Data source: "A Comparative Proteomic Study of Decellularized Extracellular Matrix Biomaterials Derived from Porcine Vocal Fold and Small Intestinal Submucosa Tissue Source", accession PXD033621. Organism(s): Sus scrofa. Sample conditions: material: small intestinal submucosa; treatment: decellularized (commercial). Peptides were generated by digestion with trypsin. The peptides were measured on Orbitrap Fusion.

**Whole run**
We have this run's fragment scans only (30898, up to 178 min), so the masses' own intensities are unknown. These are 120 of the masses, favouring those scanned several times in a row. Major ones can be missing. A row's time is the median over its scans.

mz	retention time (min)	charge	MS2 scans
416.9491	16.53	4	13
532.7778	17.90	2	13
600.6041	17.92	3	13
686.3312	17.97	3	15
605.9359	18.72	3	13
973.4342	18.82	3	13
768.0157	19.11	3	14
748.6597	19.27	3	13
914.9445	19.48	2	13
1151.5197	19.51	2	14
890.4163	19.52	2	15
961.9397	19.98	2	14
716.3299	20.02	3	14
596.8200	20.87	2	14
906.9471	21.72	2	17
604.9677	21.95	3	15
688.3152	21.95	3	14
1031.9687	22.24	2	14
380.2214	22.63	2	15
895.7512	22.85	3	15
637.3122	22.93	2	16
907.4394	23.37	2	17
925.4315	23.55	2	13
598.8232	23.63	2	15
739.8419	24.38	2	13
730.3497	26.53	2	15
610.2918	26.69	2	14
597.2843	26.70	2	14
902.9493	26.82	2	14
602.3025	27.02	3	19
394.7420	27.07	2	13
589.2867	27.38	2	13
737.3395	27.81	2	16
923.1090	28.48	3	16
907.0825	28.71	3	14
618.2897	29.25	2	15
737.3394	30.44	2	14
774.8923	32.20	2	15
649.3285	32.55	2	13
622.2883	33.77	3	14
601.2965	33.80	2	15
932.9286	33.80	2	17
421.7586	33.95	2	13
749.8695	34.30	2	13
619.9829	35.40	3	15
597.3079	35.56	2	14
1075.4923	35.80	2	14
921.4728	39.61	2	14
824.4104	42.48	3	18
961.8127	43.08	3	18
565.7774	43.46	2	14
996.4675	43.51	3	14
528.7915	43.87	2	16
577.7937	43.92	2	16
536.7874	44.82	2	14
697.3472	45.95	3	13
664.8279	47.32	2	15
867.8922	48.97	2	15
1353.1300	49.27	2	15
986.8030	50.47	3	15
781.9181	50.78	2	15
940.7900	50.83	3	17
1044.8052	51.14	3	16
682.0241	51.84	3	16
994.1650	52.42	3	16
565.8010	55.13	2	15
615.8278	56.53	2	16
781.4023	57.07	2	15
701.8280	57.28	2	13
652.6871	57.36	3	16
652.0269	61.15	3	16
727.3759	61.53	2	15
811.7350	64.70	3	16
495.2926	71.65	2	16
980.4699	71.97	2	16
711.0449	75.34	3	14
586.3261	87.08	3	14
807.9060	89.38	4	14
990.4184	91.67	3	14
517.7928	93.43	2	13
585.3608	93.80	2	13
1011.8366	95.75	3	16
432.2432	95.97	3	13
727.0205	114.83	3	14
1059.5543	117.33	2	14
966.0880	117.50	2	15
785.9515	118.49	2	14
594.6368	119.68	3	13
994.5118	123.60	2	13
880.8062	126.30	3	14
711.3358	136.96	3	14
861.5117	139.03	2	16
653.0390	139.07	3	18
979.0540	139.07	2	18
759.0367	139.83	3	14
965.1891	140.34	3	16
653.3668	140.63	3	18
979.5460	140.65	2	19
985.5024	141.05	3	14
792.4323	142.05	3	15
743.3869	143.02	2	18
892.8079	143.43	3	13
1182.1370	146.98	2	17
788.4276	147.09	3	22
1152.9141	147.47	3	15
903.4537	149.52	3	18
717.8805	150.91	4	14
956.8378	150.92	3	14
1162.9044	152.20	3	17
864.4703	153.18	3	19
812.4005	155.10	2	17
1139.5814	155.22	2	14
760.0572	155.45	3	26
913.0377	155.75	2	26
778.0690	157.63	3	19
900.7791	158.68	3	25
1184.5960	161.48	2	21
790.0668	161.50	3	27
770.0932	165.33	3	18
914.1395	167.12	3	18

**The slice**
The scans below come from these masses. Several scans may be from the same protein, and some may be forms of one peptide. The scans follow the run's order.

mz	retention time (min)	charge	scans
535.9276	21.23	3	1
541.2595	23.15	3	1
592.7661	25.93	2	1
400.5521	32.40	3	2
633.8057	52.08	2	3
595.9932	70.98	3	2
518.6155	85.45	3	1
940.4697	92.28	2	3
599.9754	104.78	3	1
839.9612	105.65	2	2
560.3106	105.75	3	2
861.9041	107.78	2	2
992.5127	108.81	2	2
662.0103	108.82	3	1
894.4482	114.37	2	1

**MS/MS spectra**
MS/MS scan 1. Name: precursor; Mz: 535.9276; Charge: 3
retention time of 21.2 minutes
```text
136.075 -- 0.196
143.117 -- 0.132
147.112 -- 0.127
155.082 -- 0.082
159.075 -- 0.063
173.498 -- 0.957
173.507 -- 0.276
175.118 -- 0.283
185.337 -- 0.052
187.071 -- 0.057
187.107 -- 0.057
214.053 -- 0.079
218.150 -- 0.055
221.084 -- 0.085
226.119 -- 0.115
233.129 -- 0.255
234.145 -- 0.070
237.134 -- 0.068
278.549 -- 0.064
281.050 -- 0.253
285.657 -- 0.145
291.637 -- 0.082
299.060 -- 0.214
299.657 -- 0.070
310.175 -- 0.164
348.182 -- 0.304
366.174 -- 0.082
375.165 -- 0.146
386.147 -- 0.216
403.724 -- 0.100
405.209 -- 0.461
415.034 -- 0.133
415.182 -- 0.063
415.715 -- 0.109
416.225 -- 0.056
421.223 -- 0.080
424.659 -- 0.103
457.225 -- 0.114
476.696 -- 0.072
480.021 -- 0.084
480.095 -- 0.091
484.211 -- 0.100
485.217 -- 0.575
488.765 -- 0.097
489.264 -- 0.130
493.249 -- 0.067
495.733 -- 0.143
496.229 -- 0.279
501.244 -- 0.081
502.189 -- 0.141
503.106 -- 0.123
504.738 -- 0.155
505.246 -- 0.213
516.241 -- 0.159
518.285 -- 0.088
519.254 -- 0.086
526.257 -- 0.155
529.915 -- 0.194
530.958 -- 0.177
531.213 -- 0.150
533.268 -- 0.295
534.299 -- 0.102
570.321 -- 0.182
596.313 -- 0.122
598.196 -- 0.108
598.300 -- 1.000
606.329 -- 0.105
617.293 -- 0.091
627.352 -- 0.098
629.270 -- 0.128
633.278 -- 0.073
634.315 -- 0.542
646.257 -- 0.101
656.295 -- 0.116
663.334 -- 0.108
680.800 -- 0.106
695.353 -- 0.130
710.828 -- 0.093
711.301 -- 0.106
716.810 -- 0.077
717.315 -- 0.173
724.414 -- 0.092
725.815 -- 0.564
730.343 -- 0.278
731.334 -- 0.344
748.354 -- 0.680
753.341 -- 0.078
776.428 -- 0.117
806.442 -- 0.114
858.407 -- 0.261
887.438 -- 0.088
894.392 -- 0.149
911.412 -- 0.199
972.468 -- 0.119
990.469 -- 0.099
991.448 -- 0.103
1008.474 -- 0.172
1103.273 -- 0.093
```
Proposed sequence: TM(ox)HVLPYNTQGNSK
Confidence: 0.98
Source protein: Complement C3 (C3, P01025)
Peaks accounted for:
136.08 imm. Y
147.11 y1
234.15 y2
237.13 internal HV
299.66 b5 2+
348.18 y3
366.17 y7-NH3 2+
375.17 internal PYN
386.15 b3
405.21 y4
457.23 a4
485.22 b4
495.73 y9-H2O 2+
496.23 y9-NH3 2+
504.74 y9 2+
516.24 y5-NH3
529.92 prec-H2O 3+
533.27 y5
534.30 b5-CH4SO
598.30 b5
617.29 y6-NH3
634.32 y6
695.35 b6
730.34 b13 2+
731.33 y7-NH3
748.35 y7
858.41 b7
894.39 y8-NH3
911.41 y8
972.47 b8
990.47 y9-H2O
991.45 y9-NH3
1008.47 y9

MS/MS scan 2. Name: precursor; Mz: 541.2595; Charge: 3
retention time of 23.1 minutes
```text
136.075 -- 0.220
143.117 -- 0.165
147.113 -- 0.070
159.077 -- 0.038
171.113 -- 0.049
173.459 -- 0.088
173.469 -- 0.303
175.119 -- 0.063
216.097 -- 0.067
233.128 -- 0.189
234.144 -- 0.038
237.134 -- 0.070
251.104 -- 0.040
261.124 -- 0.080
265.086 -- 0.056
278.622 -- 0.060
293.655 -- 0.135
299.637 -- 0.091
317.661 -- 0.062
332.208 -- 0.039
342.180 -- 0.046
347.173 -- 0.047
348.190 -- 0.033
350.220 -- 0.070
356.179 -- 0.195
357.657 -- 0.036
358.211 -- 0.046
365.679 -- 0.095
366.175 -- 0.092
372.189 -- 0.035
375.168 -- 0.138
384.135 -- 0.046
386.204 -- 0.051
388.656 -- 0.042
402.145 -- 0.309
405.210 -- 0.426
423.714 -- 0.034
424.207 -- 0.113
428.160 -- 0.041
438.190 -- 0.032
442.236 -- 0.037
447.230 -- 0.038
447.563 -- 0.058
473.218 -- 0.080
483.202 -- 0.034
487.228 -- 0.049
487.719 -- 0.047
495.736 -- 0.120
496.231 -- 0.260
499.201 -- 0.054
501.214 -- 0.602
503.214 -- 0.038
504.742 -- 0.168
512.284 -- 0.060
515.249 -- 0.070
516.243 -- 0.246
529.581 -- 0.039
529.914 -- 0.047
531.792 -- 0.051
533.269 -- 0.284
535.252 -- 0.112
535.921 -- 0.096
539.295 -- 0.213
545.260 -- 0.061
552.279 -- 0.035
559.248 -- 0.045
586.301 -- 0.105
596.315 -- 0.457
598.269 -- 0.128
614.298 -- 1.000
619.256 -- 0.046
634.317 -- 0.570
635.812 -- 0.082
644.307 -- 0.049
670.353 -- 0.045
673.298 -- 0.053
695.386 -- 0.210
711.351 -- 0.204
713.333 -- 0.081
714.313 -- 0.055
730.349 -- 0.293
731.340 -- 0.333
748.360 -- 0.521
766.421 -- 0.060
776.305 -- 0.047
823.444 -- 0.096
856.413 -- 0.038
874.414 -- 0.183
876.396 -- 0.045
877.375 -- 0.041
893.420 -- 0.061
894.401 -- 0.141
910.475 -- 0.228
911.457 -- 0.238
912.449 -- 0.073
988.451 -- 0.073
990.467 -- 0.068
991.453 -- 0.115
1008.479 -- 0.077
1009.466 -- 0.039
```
Relative to scan 1, this peptide measures about 16.00 Da heavier. Shared peaks include scan 1's y2, y3, y4, y5, y6, y7, y9 and y9 2+. Moved by the same mass: scan 1's b3 to 402.15, b4 to 501.21, b5 to 614.30, b6 to 711.35, b7 to 874.41.
Proposed sequence: TM(diox)HVLPYNTQGNSK
Confidence: 0.85
Source protein: Complement C3 (C3, P01025)
Peaks accounted for:
136.08 imm. Y
147.11 y1
216.10 internal NT
233.13 internal PY-CO
234.14 y2
237.13 internal HV
261.12 internal PY
265.09 b2
317.66 y6 2+
347.17 b6-H2O 2+
348.19 y3
350.22 internal HVL
356.18 b6 2+
365.68 y7-H2O 2+
375.17 internal PYN
384.14 b3-H2O
402.15 b3
405.21 y4
473.22 a4
483.20 b4-H2O
495.74 y9-H2O 2+
496.23 y9-NH3 2+
501.21 b4
504.74 y9 2+
516.24 y5-NH3
533.27 y5
535.25 prec-H2O 3+
545.26 b9 2+
552.28 y10-H2O 2+
586.30 a5
614.30 b5
634.32 y6
711.35 b6
730.35 y7-H2O
731.34 y7-NH3
748.36 y7
874.41 b7
893.42 y8-H2O
894.40 y8-NH3
988.45 b8
990.47 y9-H2O
991.45 y9-NH3
1008.48 y9

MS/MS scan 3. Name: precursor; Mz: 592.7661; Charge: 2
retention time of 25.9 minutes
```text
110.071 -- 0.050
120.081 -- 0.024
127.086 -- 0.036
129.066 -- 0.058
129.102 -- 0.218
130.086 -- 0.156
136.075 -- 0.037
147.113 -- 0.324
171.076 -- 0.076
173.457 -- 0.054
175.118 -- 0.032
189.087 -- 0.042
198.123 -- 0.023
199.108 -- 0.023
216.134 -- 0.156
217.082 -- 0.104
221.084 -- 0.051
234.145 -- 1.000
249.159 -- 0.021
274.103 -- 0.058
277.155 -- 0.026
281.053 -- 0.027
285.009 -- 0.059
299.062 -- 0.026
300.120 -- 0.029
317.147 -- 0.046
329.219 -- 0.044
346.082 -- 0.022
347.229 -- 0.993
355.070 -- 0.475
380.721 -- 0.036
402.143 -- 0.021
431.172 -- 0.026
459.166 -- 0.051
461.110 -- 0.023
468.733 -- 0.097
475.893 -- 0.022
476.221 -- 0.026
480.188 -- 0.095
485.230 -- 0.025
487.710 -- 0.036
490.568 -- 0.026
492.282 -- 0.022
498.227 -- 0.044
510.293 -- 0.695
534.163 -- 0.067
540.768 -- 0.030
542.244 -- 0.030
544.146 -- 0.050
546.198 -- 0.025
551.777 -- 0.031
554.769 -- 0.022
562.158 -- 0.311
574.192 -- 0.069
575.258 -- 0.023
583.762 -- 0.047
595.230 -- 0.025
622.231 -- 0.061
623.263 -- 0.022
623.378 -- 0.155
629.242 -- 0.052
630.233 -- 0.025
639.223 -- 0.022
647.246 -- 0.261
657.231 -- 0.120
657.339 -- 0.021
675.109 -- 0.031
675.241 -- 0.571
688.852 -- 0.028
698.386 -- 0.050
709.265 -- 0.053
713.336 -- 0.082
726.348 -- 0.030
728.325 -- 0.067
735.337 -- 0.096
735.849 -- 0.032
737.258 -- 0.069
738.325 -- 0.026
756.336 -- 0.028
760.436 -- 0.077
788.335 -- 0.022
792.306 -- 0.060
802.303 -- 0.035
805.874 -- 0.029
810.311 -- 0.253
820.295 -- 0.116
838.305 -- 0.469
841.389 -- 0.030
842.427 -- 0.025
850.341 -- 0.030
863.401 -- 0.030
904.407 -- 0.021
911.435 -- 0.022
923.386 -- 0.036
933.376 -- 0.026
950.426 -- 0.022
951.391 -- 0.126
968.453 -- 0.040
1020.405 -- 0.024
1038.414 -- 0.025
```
Proposed sequence: TDGC(triox)HIYLSK
Confidence: 0.90
Source protein: Adenylyl cyclase-associated protein (A0A480VUQ3)
Peaks accounted for:
110.07 imm. H
129.10 y1-H2O
130.09 y1-NH3
136.08 imm. Y
147.11 y1
189.09 a2
216.13 y2-H2O
217.08 b2
234.15 y2
249.16 internal IY-CO
274.10 b3
277.16 internal IY
329.22 y3-H2O
346.08 internal GC(triox)H
347.23 y3
380.72 y6 2+
402.14 internal C(triox)HI
459.17 internal GC(triox)HI
461.11 internal DGC(triox)H
476.22 y8-NH3 2+
492.28 y4-H2O
510.29 y4
534.16 a5
542.24 y9 2+
544.15 b5-H2O
562.16 b5
583.76 prec-H2O 2+
623.38 y5
647.25 a6
657.23 b6-H2O
675.24 b6
760.44 y6
810.31 a7
820.30 b7-H2O
838.31 b7
911.44 y7
933.38 b8-H2O
951.39 b8
968.45 y8
1020.41 b9-H2O
1038.41 b9

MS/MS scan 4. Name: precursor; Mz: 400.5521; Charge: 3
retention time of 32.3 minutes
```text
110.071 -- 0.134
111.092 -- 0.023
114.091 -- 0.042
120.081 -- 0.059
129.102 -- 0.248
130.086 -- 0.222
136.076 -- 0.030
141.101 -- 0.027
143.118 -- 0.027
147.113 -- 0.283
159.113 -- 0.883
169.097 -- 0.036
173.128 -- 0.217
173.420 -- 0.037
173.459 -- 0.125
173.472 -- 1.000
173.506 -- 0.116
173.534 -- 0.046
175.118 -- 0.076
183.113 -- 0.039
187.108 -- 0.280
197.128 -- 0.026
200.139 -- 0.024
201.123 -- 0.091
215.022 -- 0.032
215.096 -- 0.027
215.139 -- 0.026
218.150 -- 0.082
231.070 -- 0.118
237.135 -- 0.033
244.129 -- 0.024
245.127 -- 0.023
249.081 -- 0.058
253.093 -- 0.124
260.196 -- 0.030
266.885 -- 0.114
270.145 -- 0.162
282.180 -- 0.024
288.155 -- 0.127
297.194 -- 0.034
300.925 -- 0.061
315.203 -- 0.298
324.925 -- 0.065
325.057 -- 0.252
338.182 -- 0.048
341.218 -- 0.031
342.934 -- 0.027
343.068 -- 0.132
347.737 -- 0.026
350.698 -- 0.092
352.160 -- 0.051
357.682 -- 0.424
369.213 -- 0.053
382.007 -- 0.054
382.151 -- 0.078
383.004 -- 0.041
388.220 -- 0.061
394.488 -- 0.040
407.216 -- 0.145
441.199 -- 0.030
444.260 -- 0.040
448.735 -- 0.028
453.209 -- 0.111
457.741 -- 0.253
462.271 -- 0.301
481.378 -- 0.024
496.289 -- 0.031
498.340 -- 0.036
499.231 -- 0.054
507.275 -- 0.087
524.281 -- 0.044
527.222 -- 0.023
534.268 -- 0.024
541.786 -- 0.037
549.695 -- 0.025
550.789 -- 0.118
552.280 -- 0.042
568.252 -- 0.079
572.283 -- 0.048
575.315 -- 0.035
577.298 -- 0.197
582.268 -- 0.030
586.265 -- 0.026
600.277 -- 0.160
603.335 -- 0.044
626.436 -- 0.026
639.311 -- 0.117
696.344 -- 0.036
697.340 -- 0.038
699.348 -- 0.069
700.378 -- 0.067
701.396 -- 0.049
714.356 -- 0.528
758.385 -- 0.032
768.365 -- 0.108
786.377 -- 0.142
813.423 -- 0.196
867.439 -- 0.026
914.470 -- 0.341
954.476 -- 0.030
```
Proposed sequence: VSVTVHDFPAK
Confidence: 0.99
Source protein: Complement C3 (C3, P01025)
Peaks accounted for:
110.07 imm. H
120.08 imm. F
129.10 y1-H2O
130.09 y1-NH3
147.11 y1
159.11 a2
169.10 b2-H2O
187.11 b2
200.14 y2-H2O
201.12 y2-NH3
218.15 y2
237.14 internal VH
245.13 internal FP
253.09 internal HD
270.15 internal SVT-H2O
288.16 internal SVT
297.19 y3-H2O
315.20 y3
338.18 internal TVH
352.16 internal VHD
357.68 y6 2+
369.21 b4-H2O
407.22 y7 2+
444.26 y4-H2O
448.74 y8-H2O 2+
453.21 internal TVHD
457.74 y8 2+
462.27 y4
499.23 internal VHDF
507.28 y9 2+
541.79 y10-H2O 2+
550.79 y10 2+
577.30 y5
696.34 y6-H2O
714.36 y6
813.42 y7
867.44 b8-H2O
914.47 y8

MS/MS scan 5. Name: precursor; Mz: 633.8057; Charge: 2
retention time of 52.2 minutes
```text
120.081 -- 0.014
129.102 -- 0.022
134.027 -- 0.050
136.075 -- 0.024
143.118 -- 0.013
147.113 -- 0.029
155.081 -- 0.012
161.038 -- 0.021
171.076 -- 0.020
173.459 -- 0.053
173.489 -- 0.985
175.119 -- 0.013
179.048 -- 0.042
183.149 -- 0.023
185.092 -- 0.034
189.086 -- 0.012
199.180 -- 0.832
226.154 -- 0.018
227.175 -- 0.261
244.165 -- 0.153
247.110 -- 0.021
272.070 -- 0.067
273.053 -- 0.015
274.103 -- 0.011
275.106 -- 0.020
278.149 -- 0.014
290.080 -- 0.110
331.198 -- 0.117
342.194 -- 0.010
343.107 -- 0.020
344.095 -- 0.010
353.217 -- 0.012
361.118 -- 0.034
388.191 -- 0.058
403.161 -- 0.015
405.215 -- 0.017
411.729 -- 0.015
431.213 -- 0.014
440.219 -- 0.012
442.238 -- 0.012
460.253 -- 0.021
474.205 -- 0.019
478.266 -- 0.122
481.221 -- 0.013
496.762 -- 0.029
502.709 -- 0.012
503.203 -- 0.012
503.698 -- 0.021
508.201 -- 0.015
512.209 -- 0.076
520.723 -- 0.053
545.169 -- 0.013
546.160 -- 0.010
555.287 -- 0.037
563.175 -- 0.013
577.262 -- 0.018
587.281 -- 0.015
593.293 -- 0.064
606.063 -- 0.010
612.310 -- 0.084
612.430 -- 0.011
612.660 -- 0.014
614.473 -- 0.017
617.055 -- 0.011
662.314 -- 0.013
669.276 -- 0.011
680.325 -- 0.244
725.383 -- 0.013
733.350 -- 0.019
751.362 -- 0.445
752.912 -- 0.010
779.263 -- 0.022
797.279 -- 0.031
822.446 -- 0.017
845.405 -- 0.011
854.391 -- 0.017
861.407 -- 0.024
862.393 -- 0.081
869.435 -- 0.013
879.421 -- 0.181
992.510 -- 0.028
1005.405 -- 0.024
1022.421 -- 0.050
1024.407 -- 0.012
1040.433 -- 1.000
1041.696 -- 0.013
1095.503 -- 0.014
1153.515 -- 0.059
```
Proposed sequence: LIC(cm)QASDFSPK
Confidence: 0.99
Source protein: Ig mu chain C region (A0A8D0WBN2)
Peaks accounted for:
120.08 imm. F
129.10 y1-H2O
147.11 y1
185.09 internal SP
199.18 a2
226.15 y2-H2O
227.18 b2
244.17 y2
247.11 internal IC(cm)-CO
274.10 internal ASD
275.11 internal IC(cm)
290.08 internal C(cm)Q
331.20 y3
361.12 internal C(cm)QA
388.19 b3
403.16 internal IC(cm)Q
431.21 y8-H2O 2+
460.25 y4-H2O
474.21 internal IC(cm)QA
478.27 y4
512.21 y9-NH3 2+
520.72 y9 2+
577.26 y10 2+
587.28 b5
593.29 y5
662.31 y6-H2O
680.33 y6
733.35 y7-H2O
751.36 y7
861.41 y8-H2O
862.39 y8-NH3
879.42 y8
1022.42 y9-H2O
1040.43 y9
1153.52 y10

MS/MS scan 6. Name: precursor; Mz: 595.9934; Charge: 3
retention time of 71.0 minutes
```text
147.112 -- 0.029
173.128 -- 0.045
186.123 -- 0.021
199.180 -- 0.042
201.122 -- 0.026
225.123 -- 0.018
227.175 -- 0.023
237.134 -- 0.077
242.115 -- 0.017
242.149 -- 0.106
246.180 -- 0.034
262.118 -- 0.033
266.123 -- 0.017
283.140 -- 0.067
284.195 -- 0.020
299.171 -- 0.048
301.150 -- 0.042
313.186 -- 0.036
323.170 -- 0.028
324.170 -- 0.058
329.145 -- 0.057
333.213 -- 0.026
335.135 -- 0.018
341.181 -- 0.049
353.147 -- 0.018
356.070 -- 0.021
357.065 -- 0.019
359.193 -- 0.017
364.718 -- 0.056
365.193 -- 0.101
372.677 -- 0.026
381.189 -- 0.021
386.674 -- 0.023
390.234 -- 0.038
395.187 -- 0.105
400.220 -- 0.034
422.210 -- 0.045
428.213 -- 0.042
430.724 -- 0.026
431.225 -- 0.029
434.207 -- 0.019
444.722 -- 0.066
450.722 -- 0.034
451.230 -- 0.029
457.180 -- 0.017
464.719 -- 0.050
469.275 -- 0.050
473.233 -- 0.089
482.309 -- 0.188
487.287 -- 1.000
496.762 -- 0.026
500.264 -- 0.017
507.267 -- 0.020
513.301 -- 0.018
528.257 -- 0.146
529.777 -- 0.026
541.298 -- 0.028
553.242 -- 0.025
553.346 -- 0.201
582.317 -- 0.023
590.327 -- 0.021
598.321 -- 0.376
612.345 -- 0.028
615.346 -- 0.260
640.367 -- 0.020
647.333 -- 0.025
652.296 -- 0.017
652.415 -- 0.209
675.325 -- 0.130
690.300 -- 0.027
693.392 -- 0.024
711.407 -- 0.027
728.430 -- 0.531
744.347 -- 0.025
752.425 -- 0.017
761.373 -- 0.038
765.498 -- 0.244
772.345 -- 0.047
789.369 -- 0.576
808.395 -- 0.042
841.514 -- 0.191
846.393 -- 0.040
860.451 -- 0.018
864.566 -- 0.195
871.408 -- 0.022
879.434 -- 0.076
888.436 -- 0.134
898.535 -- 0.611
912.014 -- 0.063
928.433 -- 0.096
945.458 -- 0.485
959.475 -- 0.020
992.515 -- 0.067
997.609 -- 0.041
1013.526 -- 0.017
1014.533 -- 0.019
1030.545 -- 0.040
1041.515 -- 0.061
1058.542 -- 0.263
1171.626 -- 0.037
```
Proposed sequence: VHQYFNVGLIQPGSVK
Confidence: 0.99
Source protein: Complement C3 (C3, P01025)
Peaks accounted for:
147.11 y1
199.18 internal LI-CO
227.18 internal LI
237.13 b2
242.12 internal PGS
242.15 internal IQ
246.18 y2
262.12 internal FN
266.12 internal HQ
283.14 internal QPG
284.20 internal GLI
299.17 y6-H2O 2+
333.21 y3
341.18 internal PGSV
364.72 y7 2+
365.19 b3
386.67 b6-NH3 2+
390.23 y4
395.19 b6 2+
444.72 b7 2+
464.72 b8-NH3 2+
469.28 y5-H2O
473.23 b8 2+
487.29 y5
500.26 a4
528.26 b4
529.78 b9 2+
553.24 internal QYFN
598.32 y6-NH3
615.35 y6
647.33 a5
675.33 b5
728.43 y7
761.37 a6
772.35 b6-NH3
789.37 b6
841.51 y8
871.41 b7-NH3
888.44 b7
898.54 y9
928.43 b8-NH3
945.46 b8
997.61 y10
1030.55 a9
1041.52 b9-NH3
1058.54 b9
1171.63 b10

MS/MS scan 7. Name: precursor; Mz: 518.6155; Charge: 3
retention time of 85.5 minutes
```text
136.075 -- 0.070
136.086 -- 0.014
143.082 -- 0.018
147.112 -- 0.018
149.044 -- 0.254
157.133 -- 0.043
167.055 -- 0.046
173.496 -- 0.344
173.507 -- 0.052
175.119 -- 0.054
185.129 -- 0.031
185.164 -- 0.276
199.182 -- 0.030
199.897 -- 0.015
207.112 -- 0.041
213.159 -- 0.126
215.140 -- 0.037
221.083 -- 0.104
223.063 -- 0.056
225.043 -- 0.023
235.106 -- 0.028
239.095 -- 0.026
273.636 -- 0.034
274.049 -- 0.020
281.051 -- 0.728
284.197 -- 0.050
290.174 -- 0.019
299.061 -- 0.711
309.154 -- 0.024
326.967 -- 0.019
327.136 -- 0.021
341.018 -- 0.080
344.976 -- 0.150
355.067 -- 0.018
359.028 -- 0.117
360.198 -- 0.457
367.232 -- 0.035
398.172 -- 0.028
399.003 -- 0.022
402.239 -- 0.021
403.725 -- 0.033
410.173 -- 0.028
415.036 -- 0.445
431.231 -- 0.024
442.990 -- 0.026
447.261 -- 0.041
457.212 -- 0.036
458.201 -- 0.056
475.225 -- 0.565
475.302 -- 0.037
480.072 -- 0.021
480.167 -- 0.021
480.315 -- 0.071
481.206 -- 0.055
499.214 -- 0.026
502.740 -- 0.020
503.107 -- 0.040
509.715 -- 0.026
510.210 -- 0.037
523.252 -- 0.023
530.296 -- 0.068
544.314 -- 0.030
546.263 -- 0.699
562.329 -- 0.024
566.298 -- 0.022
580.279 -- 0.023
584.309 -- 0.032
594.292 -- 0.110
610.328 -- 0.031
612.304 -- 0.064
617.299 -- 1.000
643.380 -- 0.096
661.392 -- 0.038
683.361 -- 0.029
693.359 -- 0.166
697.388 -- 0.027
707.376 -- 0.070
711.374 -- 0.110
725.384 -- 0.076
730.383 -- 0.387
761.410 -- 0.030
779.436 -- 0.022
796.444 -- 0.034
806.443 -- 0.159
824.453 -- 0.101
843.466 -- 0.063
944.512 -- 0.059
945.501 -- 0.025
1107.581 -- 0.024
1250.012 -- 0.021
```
Proposed sequence: LVAYYTLIAAN(deam)GQR
Confidence: 0.99
Source protein: Complement C3 (C3, P01025)
Peaks accounted for:
136.08 imm. Y
143.08 internal AA
157.13 internal IA-CO
175.12 y1
185.13 internal IA
185.16 a2
207.11 internal AY-CO
213.16 b2
215.14 internal TL
235.11 internal AY
273.64 y5 2+
284.20 b3
309.15 y6 2+
327.14 internal YY
360.20 y3
398.17 internal AYY
447.26 b4
457.21 y4-H2O
458.20 y4-NH3
475.23 y4
499.21 internal AYYT
546.26 y5
610.33 b5
617.30 y6
693.36 b6-H2O
711.37 b6
730.38 y7
806.44 b7-H2O
824.45 b7
843.47 y8
944.51 y9
1107.58 y10

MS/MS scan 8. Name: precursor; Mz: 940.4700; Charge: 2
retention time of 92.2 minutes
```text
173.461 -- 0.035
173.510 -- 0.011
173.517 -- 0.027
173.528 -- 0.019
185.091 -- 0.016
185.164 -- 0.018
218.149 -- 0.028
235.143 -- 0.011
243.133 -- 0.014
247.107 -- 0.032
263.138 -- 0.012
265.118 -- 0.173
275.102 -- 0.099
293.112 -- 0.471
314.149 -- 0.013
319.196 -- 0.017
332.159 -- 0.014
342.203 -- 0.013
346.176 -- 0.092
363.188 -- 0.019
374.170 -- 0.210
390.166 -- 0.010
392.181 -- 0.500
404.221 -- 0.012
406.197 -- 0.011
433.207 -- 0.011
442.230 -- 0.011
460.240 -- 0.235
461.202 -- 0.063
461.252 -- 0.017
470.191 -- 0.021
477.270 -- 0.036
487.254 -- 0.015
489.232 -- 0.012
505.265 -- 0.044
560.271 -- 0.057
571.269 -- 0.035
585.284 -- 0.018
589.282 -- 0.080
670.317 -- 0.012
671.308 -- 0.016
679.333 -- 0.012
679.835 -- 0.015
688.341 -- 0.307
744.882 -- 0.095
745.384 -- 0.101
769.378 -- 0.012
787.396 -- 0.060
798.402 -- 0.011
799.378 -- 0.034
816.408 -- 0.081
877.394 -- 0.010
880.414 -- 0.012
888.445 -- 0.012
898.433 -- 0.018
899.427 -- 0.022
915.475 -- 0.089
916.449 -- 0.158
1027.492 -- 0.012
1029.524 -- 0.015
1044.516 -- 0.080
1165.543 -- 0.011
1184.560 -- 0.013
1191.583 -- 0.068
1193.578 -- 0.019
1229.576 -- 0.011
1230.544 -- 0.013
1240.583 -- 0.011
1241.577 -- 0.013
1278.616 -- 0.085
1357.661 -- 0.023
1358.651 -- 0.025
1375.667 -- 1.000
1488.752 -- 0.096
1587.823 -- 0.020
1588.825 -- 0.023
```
Proposed sequence: EYVLPSFEVQVEPSEK
Confidence: 0.99
Source protein: Complement C3 (C3, P01025)
Peaks accounted for:
185.09 internal PS
235.14 internal YV-CO
263.14 internal YV
265.12 a2
275.10 b2-H2O
293.11 b2
314.15 internal PSF-H2O
332.16 internal PSF
363.19 y3
374.17 b3-H2O
392.18 b3
442.23 y4-H2O
460.24 y4
461.20 internal PSFE
477.27 a4
487.25 b4-H2O
505.27 b4
560.27 internal PSFEV
571.27 y5-H2O
589.28 y5
679.33 y12-H2O 2+
679.84 y12-H2O 2+ isotope
744.88 y13 2+
745.38 y13 2+ isotope
798.40 y7-H2O
799.38 y7-NH3
816.41 y7
915.48 y8
1027.49 y9-NH3
1044.52 y9
1191.58 y10
1278.62 y11
1357.66 y12-H2O
1358.65 y12-NH3
1375.67 y12
1488.75 y13
1587.82 y14
1588.83 y14 isotope

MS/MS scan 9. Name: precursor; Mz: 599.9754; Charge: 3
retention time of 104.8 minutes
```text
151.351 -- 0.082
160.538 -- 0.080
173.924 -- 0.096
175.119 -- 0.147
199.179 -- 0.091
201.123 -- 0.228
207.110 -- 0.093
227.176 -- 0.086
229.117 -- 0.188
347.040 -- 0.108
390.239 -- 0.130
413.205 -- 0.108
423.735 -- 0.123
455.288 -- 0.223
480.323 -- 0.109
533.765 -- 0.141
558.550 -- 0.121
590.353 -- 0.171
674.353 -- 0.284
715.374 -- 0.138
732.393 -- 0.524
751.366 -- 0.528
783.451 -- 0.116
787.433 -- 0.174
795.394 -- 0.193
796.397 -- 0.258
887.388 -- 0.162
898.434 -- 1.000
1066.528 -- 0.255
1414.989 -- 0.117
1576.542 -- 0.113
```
Proposed sequence: VELLYNPAFC(cm)SLATAK
Confidence: 0.90
Source protein: Complement C3 (C3, P01025)
Peaks accounted for:
199.18 internal LL-CO
201.12 a2
227.18 internal LL
229.12 b2
390.24 y4
455.29 b4
533.77 y10 2+
590.35 y6
715.37 b6-NH3
732.39 b6
751.37 y7
898.43 y8
1066.53 y10

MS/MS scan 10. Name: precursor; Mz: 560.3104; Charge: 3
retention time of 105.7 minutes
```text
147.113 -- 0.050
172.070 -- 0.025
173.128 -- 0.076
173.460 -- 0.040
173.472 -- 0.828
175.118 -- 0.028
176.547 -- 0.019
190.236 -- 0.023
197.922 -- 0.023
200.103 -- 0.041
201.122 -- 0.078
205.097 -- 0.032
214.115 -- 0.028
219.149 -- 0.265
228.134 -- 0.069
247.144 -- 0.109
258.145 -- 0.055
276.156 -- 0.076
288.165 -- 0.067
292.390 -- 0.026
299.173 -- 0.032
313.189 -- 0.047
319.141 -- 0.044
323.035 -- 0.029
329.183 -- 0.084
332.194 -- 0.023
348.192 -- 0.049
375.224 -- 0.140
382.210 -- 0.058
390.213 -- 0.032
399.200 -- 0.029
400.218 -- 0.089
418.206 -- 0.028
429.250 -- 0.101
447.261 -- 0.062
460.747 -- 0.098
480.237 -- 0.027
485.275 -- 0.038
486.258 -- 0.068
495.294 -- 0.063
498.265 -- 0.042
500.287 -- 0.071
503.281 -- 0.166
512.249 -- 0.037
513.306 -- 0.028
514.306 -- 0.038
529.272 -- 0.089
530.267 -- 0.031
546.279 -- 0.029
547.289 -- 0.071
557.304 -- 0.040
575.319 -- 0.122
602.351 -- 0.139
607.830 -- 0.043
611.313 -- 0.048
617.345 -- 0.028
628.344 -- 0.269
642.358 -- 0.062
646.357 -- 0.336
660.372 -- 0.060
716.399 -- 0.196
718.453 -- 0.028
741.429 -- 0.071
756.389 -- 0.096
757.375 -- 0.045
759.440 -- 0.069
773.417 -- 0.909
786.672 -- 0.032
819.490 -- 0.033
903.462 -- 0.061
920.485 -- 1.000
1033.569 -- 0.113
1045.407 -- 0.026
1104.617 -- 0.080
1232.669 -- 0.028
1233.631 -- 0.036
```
Proposed sequence: FVTVQALFGNVQVEK
Confidence: 0.99
Source protein: Complement C3 (C3, P01025)
Peaks accounted for:
147.11 y1
172.07 internal GN
173.13 internal VT-CO
200.10 internal QA
201.12 internal VT
205.10 internal FG
219.15 a2
228.13 internal VQ
247.14 b2
258.15 y2-H2O
276.16 y2
299.17 internal VQA
313.19 internal QAL
319.14 internal FGN
329.18 internal TVQ
348.19 b3
375.22 y3
399.20 internal GNVQ
400.22 internal TVQA
418.21 internal FGNV
429.25 b4-H2O
447.26 b4
460.75 y8 2+
485.28 y4-H2O
486.26 y4-NH3
503.28 y4
557.30 b5-H2O
575.32 b5
602.35 y5
607.83 y11-H2O 2+
628.34 b6-H2O
646.36 b6
716.40 y6
741.43 b7-H2O
756.39 y7-NH3
759.44 b7
773.42 y7
903.46 y8-NH3
920.49 y8
1033.57 y9
1104.62 y10
1232.67 y11

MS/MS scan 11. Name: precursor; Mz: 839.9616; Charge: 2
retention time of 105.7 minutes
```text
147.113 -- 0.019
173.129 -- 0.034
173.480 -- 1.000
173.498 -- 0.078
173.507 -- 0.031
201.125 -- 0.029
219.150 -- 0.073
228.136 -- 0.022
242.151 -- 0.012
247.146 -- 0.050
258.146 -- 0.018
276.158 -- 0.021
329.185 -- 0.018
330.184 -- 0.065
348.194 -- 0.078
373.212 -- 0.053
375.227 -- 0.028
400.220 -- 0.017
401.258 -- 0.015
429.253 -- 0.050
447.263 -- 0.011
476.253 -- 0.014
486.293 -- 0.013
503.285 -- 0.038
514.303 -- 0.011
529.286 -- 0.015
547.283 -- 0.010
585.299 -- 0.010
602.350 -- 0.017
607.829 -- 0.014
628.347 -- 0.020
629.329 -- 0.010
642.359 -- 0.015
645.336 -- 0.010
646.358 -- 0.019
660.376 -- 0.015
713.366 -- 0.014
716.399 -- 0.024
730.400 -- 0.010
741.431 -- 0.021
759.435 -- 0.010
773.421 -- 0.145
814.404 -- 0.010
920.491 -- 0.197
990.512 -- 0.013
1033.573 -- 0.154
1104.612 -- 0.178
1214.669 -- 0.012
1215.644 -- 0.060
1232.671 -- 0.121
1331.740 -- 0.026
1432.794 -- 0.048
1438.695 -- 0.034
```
Same neutral mass as scan 10, in a different charge state and at about the same time. Shared peaks include scan 10's y4, y5, y6, y7, y8, y9, y10 and y11.
Proposed sequence: FVTVQALFGNVQVEK
Confidence: 0.99
Source protein: Complement C3 (C3, P01025)
Peaks accounted for:
147.11 y1
173.13 internal VT-CO
201.13 internal VT
219.15 a2
228.14 internal VQ
247.15 b2
258.15 y2-H2O
276.16 y2
329.19 internal TVQ
330.18 b3-H2O
348.19 b3
375.23 y3
400.22 internal TVQA
429.25 b4-H2O
447.26 b4
503.29 y4
602.35 y5
607.83 y11-H2O 2+
628.35 b6-H2O
629.33 b6-NH3
646.36 b6
716.40 y6
741.43 b7-H2O
773.42 y7
920.49 y8
1033.57 y9
1104.61 y10
1214.67 y11-H2O
1215.64 y11-NH3
1232.67 y11
1331.74 y12
1432.79 y13

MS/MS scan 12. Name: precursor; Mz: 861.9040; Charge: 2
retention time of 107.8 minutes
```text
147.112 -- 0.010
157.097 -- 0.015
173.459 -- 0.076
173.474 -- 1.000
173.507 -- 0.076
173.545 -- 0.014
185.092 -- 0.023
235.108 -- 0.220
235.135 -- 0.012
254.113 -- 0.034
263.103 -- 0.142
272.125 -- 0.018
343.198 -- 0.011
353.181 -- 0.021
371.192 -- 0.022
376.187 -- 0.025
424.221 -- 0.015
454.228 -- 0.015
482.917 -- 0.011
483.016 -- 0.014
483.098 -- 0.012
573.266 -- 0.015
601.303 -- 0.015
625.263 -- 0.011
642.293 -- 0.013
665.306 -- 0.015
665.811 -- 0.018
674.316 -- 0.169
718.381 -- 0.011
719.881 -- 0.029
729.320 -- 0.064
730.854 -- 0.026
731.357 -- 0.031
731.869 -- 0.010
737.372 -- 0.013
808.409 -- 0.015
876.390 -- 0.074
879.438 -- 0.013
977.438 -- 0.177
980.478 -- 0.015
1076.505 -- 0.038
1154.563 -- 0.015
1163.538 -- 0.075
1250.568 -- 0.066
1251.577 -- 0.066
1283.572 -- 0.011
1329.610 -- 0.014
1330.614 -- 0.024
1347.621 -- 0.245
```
Proposed sequence: DFLPSSVTFSW(diox)NYK
Confidence: 0.90
Source protein: Ig mu chain C region (A0A8D0WBN2)
Peaks accounted for:
147.11 y1
157.10 internal PS-CO
185.09 internal PS
235.11 a2
254.11 internal PSS-H2O
263.10 b2
272.13 internal PSS
371.19 internal PSSV
376.19 b3
424.22 y3
573.27 y9-H2O 2+
625.26 y4-NH3
642.29 y4
665.31 y11-H2O 2+
665.81 y11-H2O 2+ isotope
674.32 y11 2+
729.32 y5
730.85 y12 2+
731.36 y12 2+ isotope
876.39 y6
977.44 y7
1076.51 y8
1163.54 y9
1250.57 y10
1251.58 y10 isotope
1329.61 y11-H2O
1347.62 y11

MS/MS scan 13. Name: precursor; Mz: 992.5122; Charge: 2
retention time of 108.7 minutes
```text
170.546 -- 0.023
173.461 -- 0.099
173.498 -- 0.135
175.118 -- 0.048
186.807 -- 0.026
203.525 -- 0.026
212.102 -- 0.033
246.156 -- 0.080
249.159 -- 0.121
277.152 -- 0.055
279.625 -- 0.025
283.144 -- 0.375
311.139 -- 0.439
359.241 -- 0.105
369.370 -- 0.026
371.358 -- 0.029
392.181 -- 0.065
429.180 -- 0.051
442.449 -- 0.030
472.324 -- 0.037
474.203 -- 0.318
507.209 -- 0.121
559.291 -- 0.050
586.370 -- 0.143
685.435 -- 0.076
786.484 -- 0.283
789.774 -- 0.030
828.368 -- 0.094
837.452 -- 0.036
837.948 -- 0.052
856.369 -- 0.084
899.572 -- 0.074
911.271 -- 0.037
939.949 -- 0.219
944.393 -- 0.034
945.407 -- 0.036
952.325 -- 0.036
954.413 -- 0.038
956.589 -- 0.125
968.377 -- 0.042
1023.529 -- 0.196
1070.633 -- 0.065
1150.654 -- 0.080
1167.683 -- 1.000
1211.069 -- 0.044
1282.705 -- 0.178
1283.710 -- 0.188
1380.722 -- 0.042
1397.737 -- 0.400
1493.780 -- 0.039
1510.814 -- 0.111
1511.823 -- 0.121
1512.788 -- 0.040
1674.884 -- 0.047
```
Proposed sequence: FYYIDDPNGLTVNIIAR
Confidence: 0.99
Source protein: Complement C3 (C3, P01025)
Peaks accounted for:
175.12 y1
212.10 internal PN
246.16 y2
249.16 internal YI-CO
277.15 internal YI
283.14 a2
311.14 b2
359.24 y3
392.18 internal YID
472.32 y4
474.20 b3
507.21 internal YIDD
586.37 y5
685.44 y6
786.48 y7
837.45 y15 2+
837.95 y15 2+ isotope
899.57 y8
956.59 y9
1070.63 y10
1150.65 y11-NH3
1167.68 y11
1282.71 y12
1283.71 y12 isotope
1380.72 y13-NH3
1397.74 y13
1493.78 y14-NH3
1510.81 y14
1511.82 y14 isotope

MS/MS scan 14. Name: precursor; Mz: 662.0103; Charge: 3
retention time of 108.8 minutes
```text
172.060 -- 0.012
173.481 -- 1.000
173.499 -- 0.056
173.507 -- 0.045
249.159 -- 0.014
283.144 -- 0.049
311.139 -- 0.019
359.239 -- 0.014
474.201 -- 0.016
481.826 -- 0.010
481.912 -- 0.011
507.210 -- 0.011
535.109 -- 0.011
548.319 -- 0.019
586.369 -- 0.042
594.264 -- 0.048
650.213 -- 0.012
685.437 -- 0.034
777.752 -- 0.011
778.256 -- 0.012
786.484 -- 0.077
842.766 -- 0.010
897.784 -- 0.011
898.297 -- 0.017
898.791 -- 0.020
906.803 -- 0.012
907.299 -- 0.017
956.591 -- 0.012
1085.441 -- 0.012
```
Same neutral mass as scan 13, at another charge and at about the same time. Recurring here: that scan's b2, b3, y3, y5, y6, y7 and y9.
Proposed sequence: FYYIDDPNGLTVNIIAR
Confidence: 0.99
Source protein: Complement C3 (C3, P01025)
Peaks accounted for:
283.14 a2
311.14 b2
359.24 y3
474.20 b3
586.37 y5
685.44 y6
786.48 y7
956.59 y9

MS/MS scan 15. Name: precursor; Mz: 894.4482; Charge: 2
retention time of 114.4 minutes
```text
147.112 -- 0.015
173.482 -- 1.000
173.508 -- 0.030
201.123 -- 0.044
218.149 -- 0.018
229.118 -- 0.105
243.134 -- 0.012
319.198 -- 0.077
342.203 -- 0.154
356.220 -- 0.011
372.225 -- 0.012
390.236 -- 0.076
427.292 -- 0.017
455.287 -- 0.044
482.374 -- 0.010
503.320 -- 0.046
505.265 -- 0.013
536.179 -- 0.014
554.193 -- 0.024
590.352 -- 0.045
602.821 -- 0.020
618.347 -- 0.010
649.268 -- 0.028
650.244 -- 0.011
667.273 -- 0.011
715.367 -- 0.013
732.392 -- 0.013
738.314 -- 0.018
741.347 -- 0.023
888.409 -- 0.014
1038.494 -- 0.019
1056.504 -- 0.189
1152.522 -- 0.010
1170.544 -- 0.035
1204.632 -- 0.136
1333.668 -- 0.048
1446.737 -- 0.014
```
Relative to scan 9, this peptide measures about 10.02 Da lighter. Recurring here: that scan's b2, b4, b6, y4 and y6. Shifted by that mass: scan 9's y7 to 741.35, y8 to 888.41, y10 to 1056.50.
Proposed sequence: VELLYNPAFC(triox)SLATAK
Confidence: 0.90
Source protein: Complement C3 (C3, P01025)
Peaks accounted for:
147.11 y1
201.12 a2
218.15 y2
229.12 b2
243.13 internal EL
319.20 y3
342.20 b3
356.22 internal ELL
372.23 y4-H2O
390.24 y4
427.29 a4
455.29 b4
503.32 y5
554.19 internal PAFC(triox)S
590.35 y6
618.35 b5
667.27 internal PAFC(triox)SL
715.37 b6-NH3
732.39 b6
741.35 y7
888.41 y8
1038.49 y10-H2O
1056.50 y10
1170.54 y11

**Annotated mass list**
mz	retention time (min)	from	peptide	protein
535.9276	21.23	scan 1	TM(ox)HVLPYNTQGNSK	C3
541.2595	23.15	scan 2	TM(diox)HVLPYNTQGNSK	C3
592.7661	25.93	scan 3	TDGC(triox)HIYLSK	Adenylyl cyclase-associated protein (A0A480VUQ3)
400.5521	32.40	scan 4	VSVTVHDFPAK	C3
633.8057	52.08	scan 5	LIC(cm)QASDFSPK	Ig mu chain C region (A0A8D0WBN2)
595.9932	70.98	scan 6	VHQYFNVGLIQPGSVK	C3
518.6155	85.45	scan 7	LVAYYTLIAAN(deam)GQR	C3
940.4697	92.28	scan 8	EYVLPSFEVQVEPSEK	C3
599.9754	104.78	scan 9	VELLYNPAFC(cm)SLATAK	C3
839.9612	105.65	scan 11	FVTVQALFGNVQVEK	C3
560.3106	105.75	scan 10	FVTVQALFGNVQVEK	C3
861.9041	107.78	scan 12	DFLPSSVTFSW(diox)NYK	Ig mu chain C region (A0A8D0WBN2)
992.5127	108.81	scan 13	FYYIDDPNGLTVNIIAR	C3
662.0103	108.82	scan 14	FYYIDDPNGLTVNIIAR	C3
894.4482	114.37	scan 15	VELLYNPAFC(triox)SLATAK	C3

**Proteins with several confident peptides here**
- Scans 1, 2, 4, 6, 7, 8, 9, 10, 11, 13, 14 and 15: 8 peptides of Complement C3 (C3, P01025). These scans cover residues 55-65, 104-118, 225-257, 438-451, 529-542, 862-877 and 1461-1476 of its 1661 residues.
- Scans 5 and 12: 2 peptides of Ig mu chain C region (A0A8D0WBN2). These scans cover residues 217-230 and 320-330 of its 662 residues.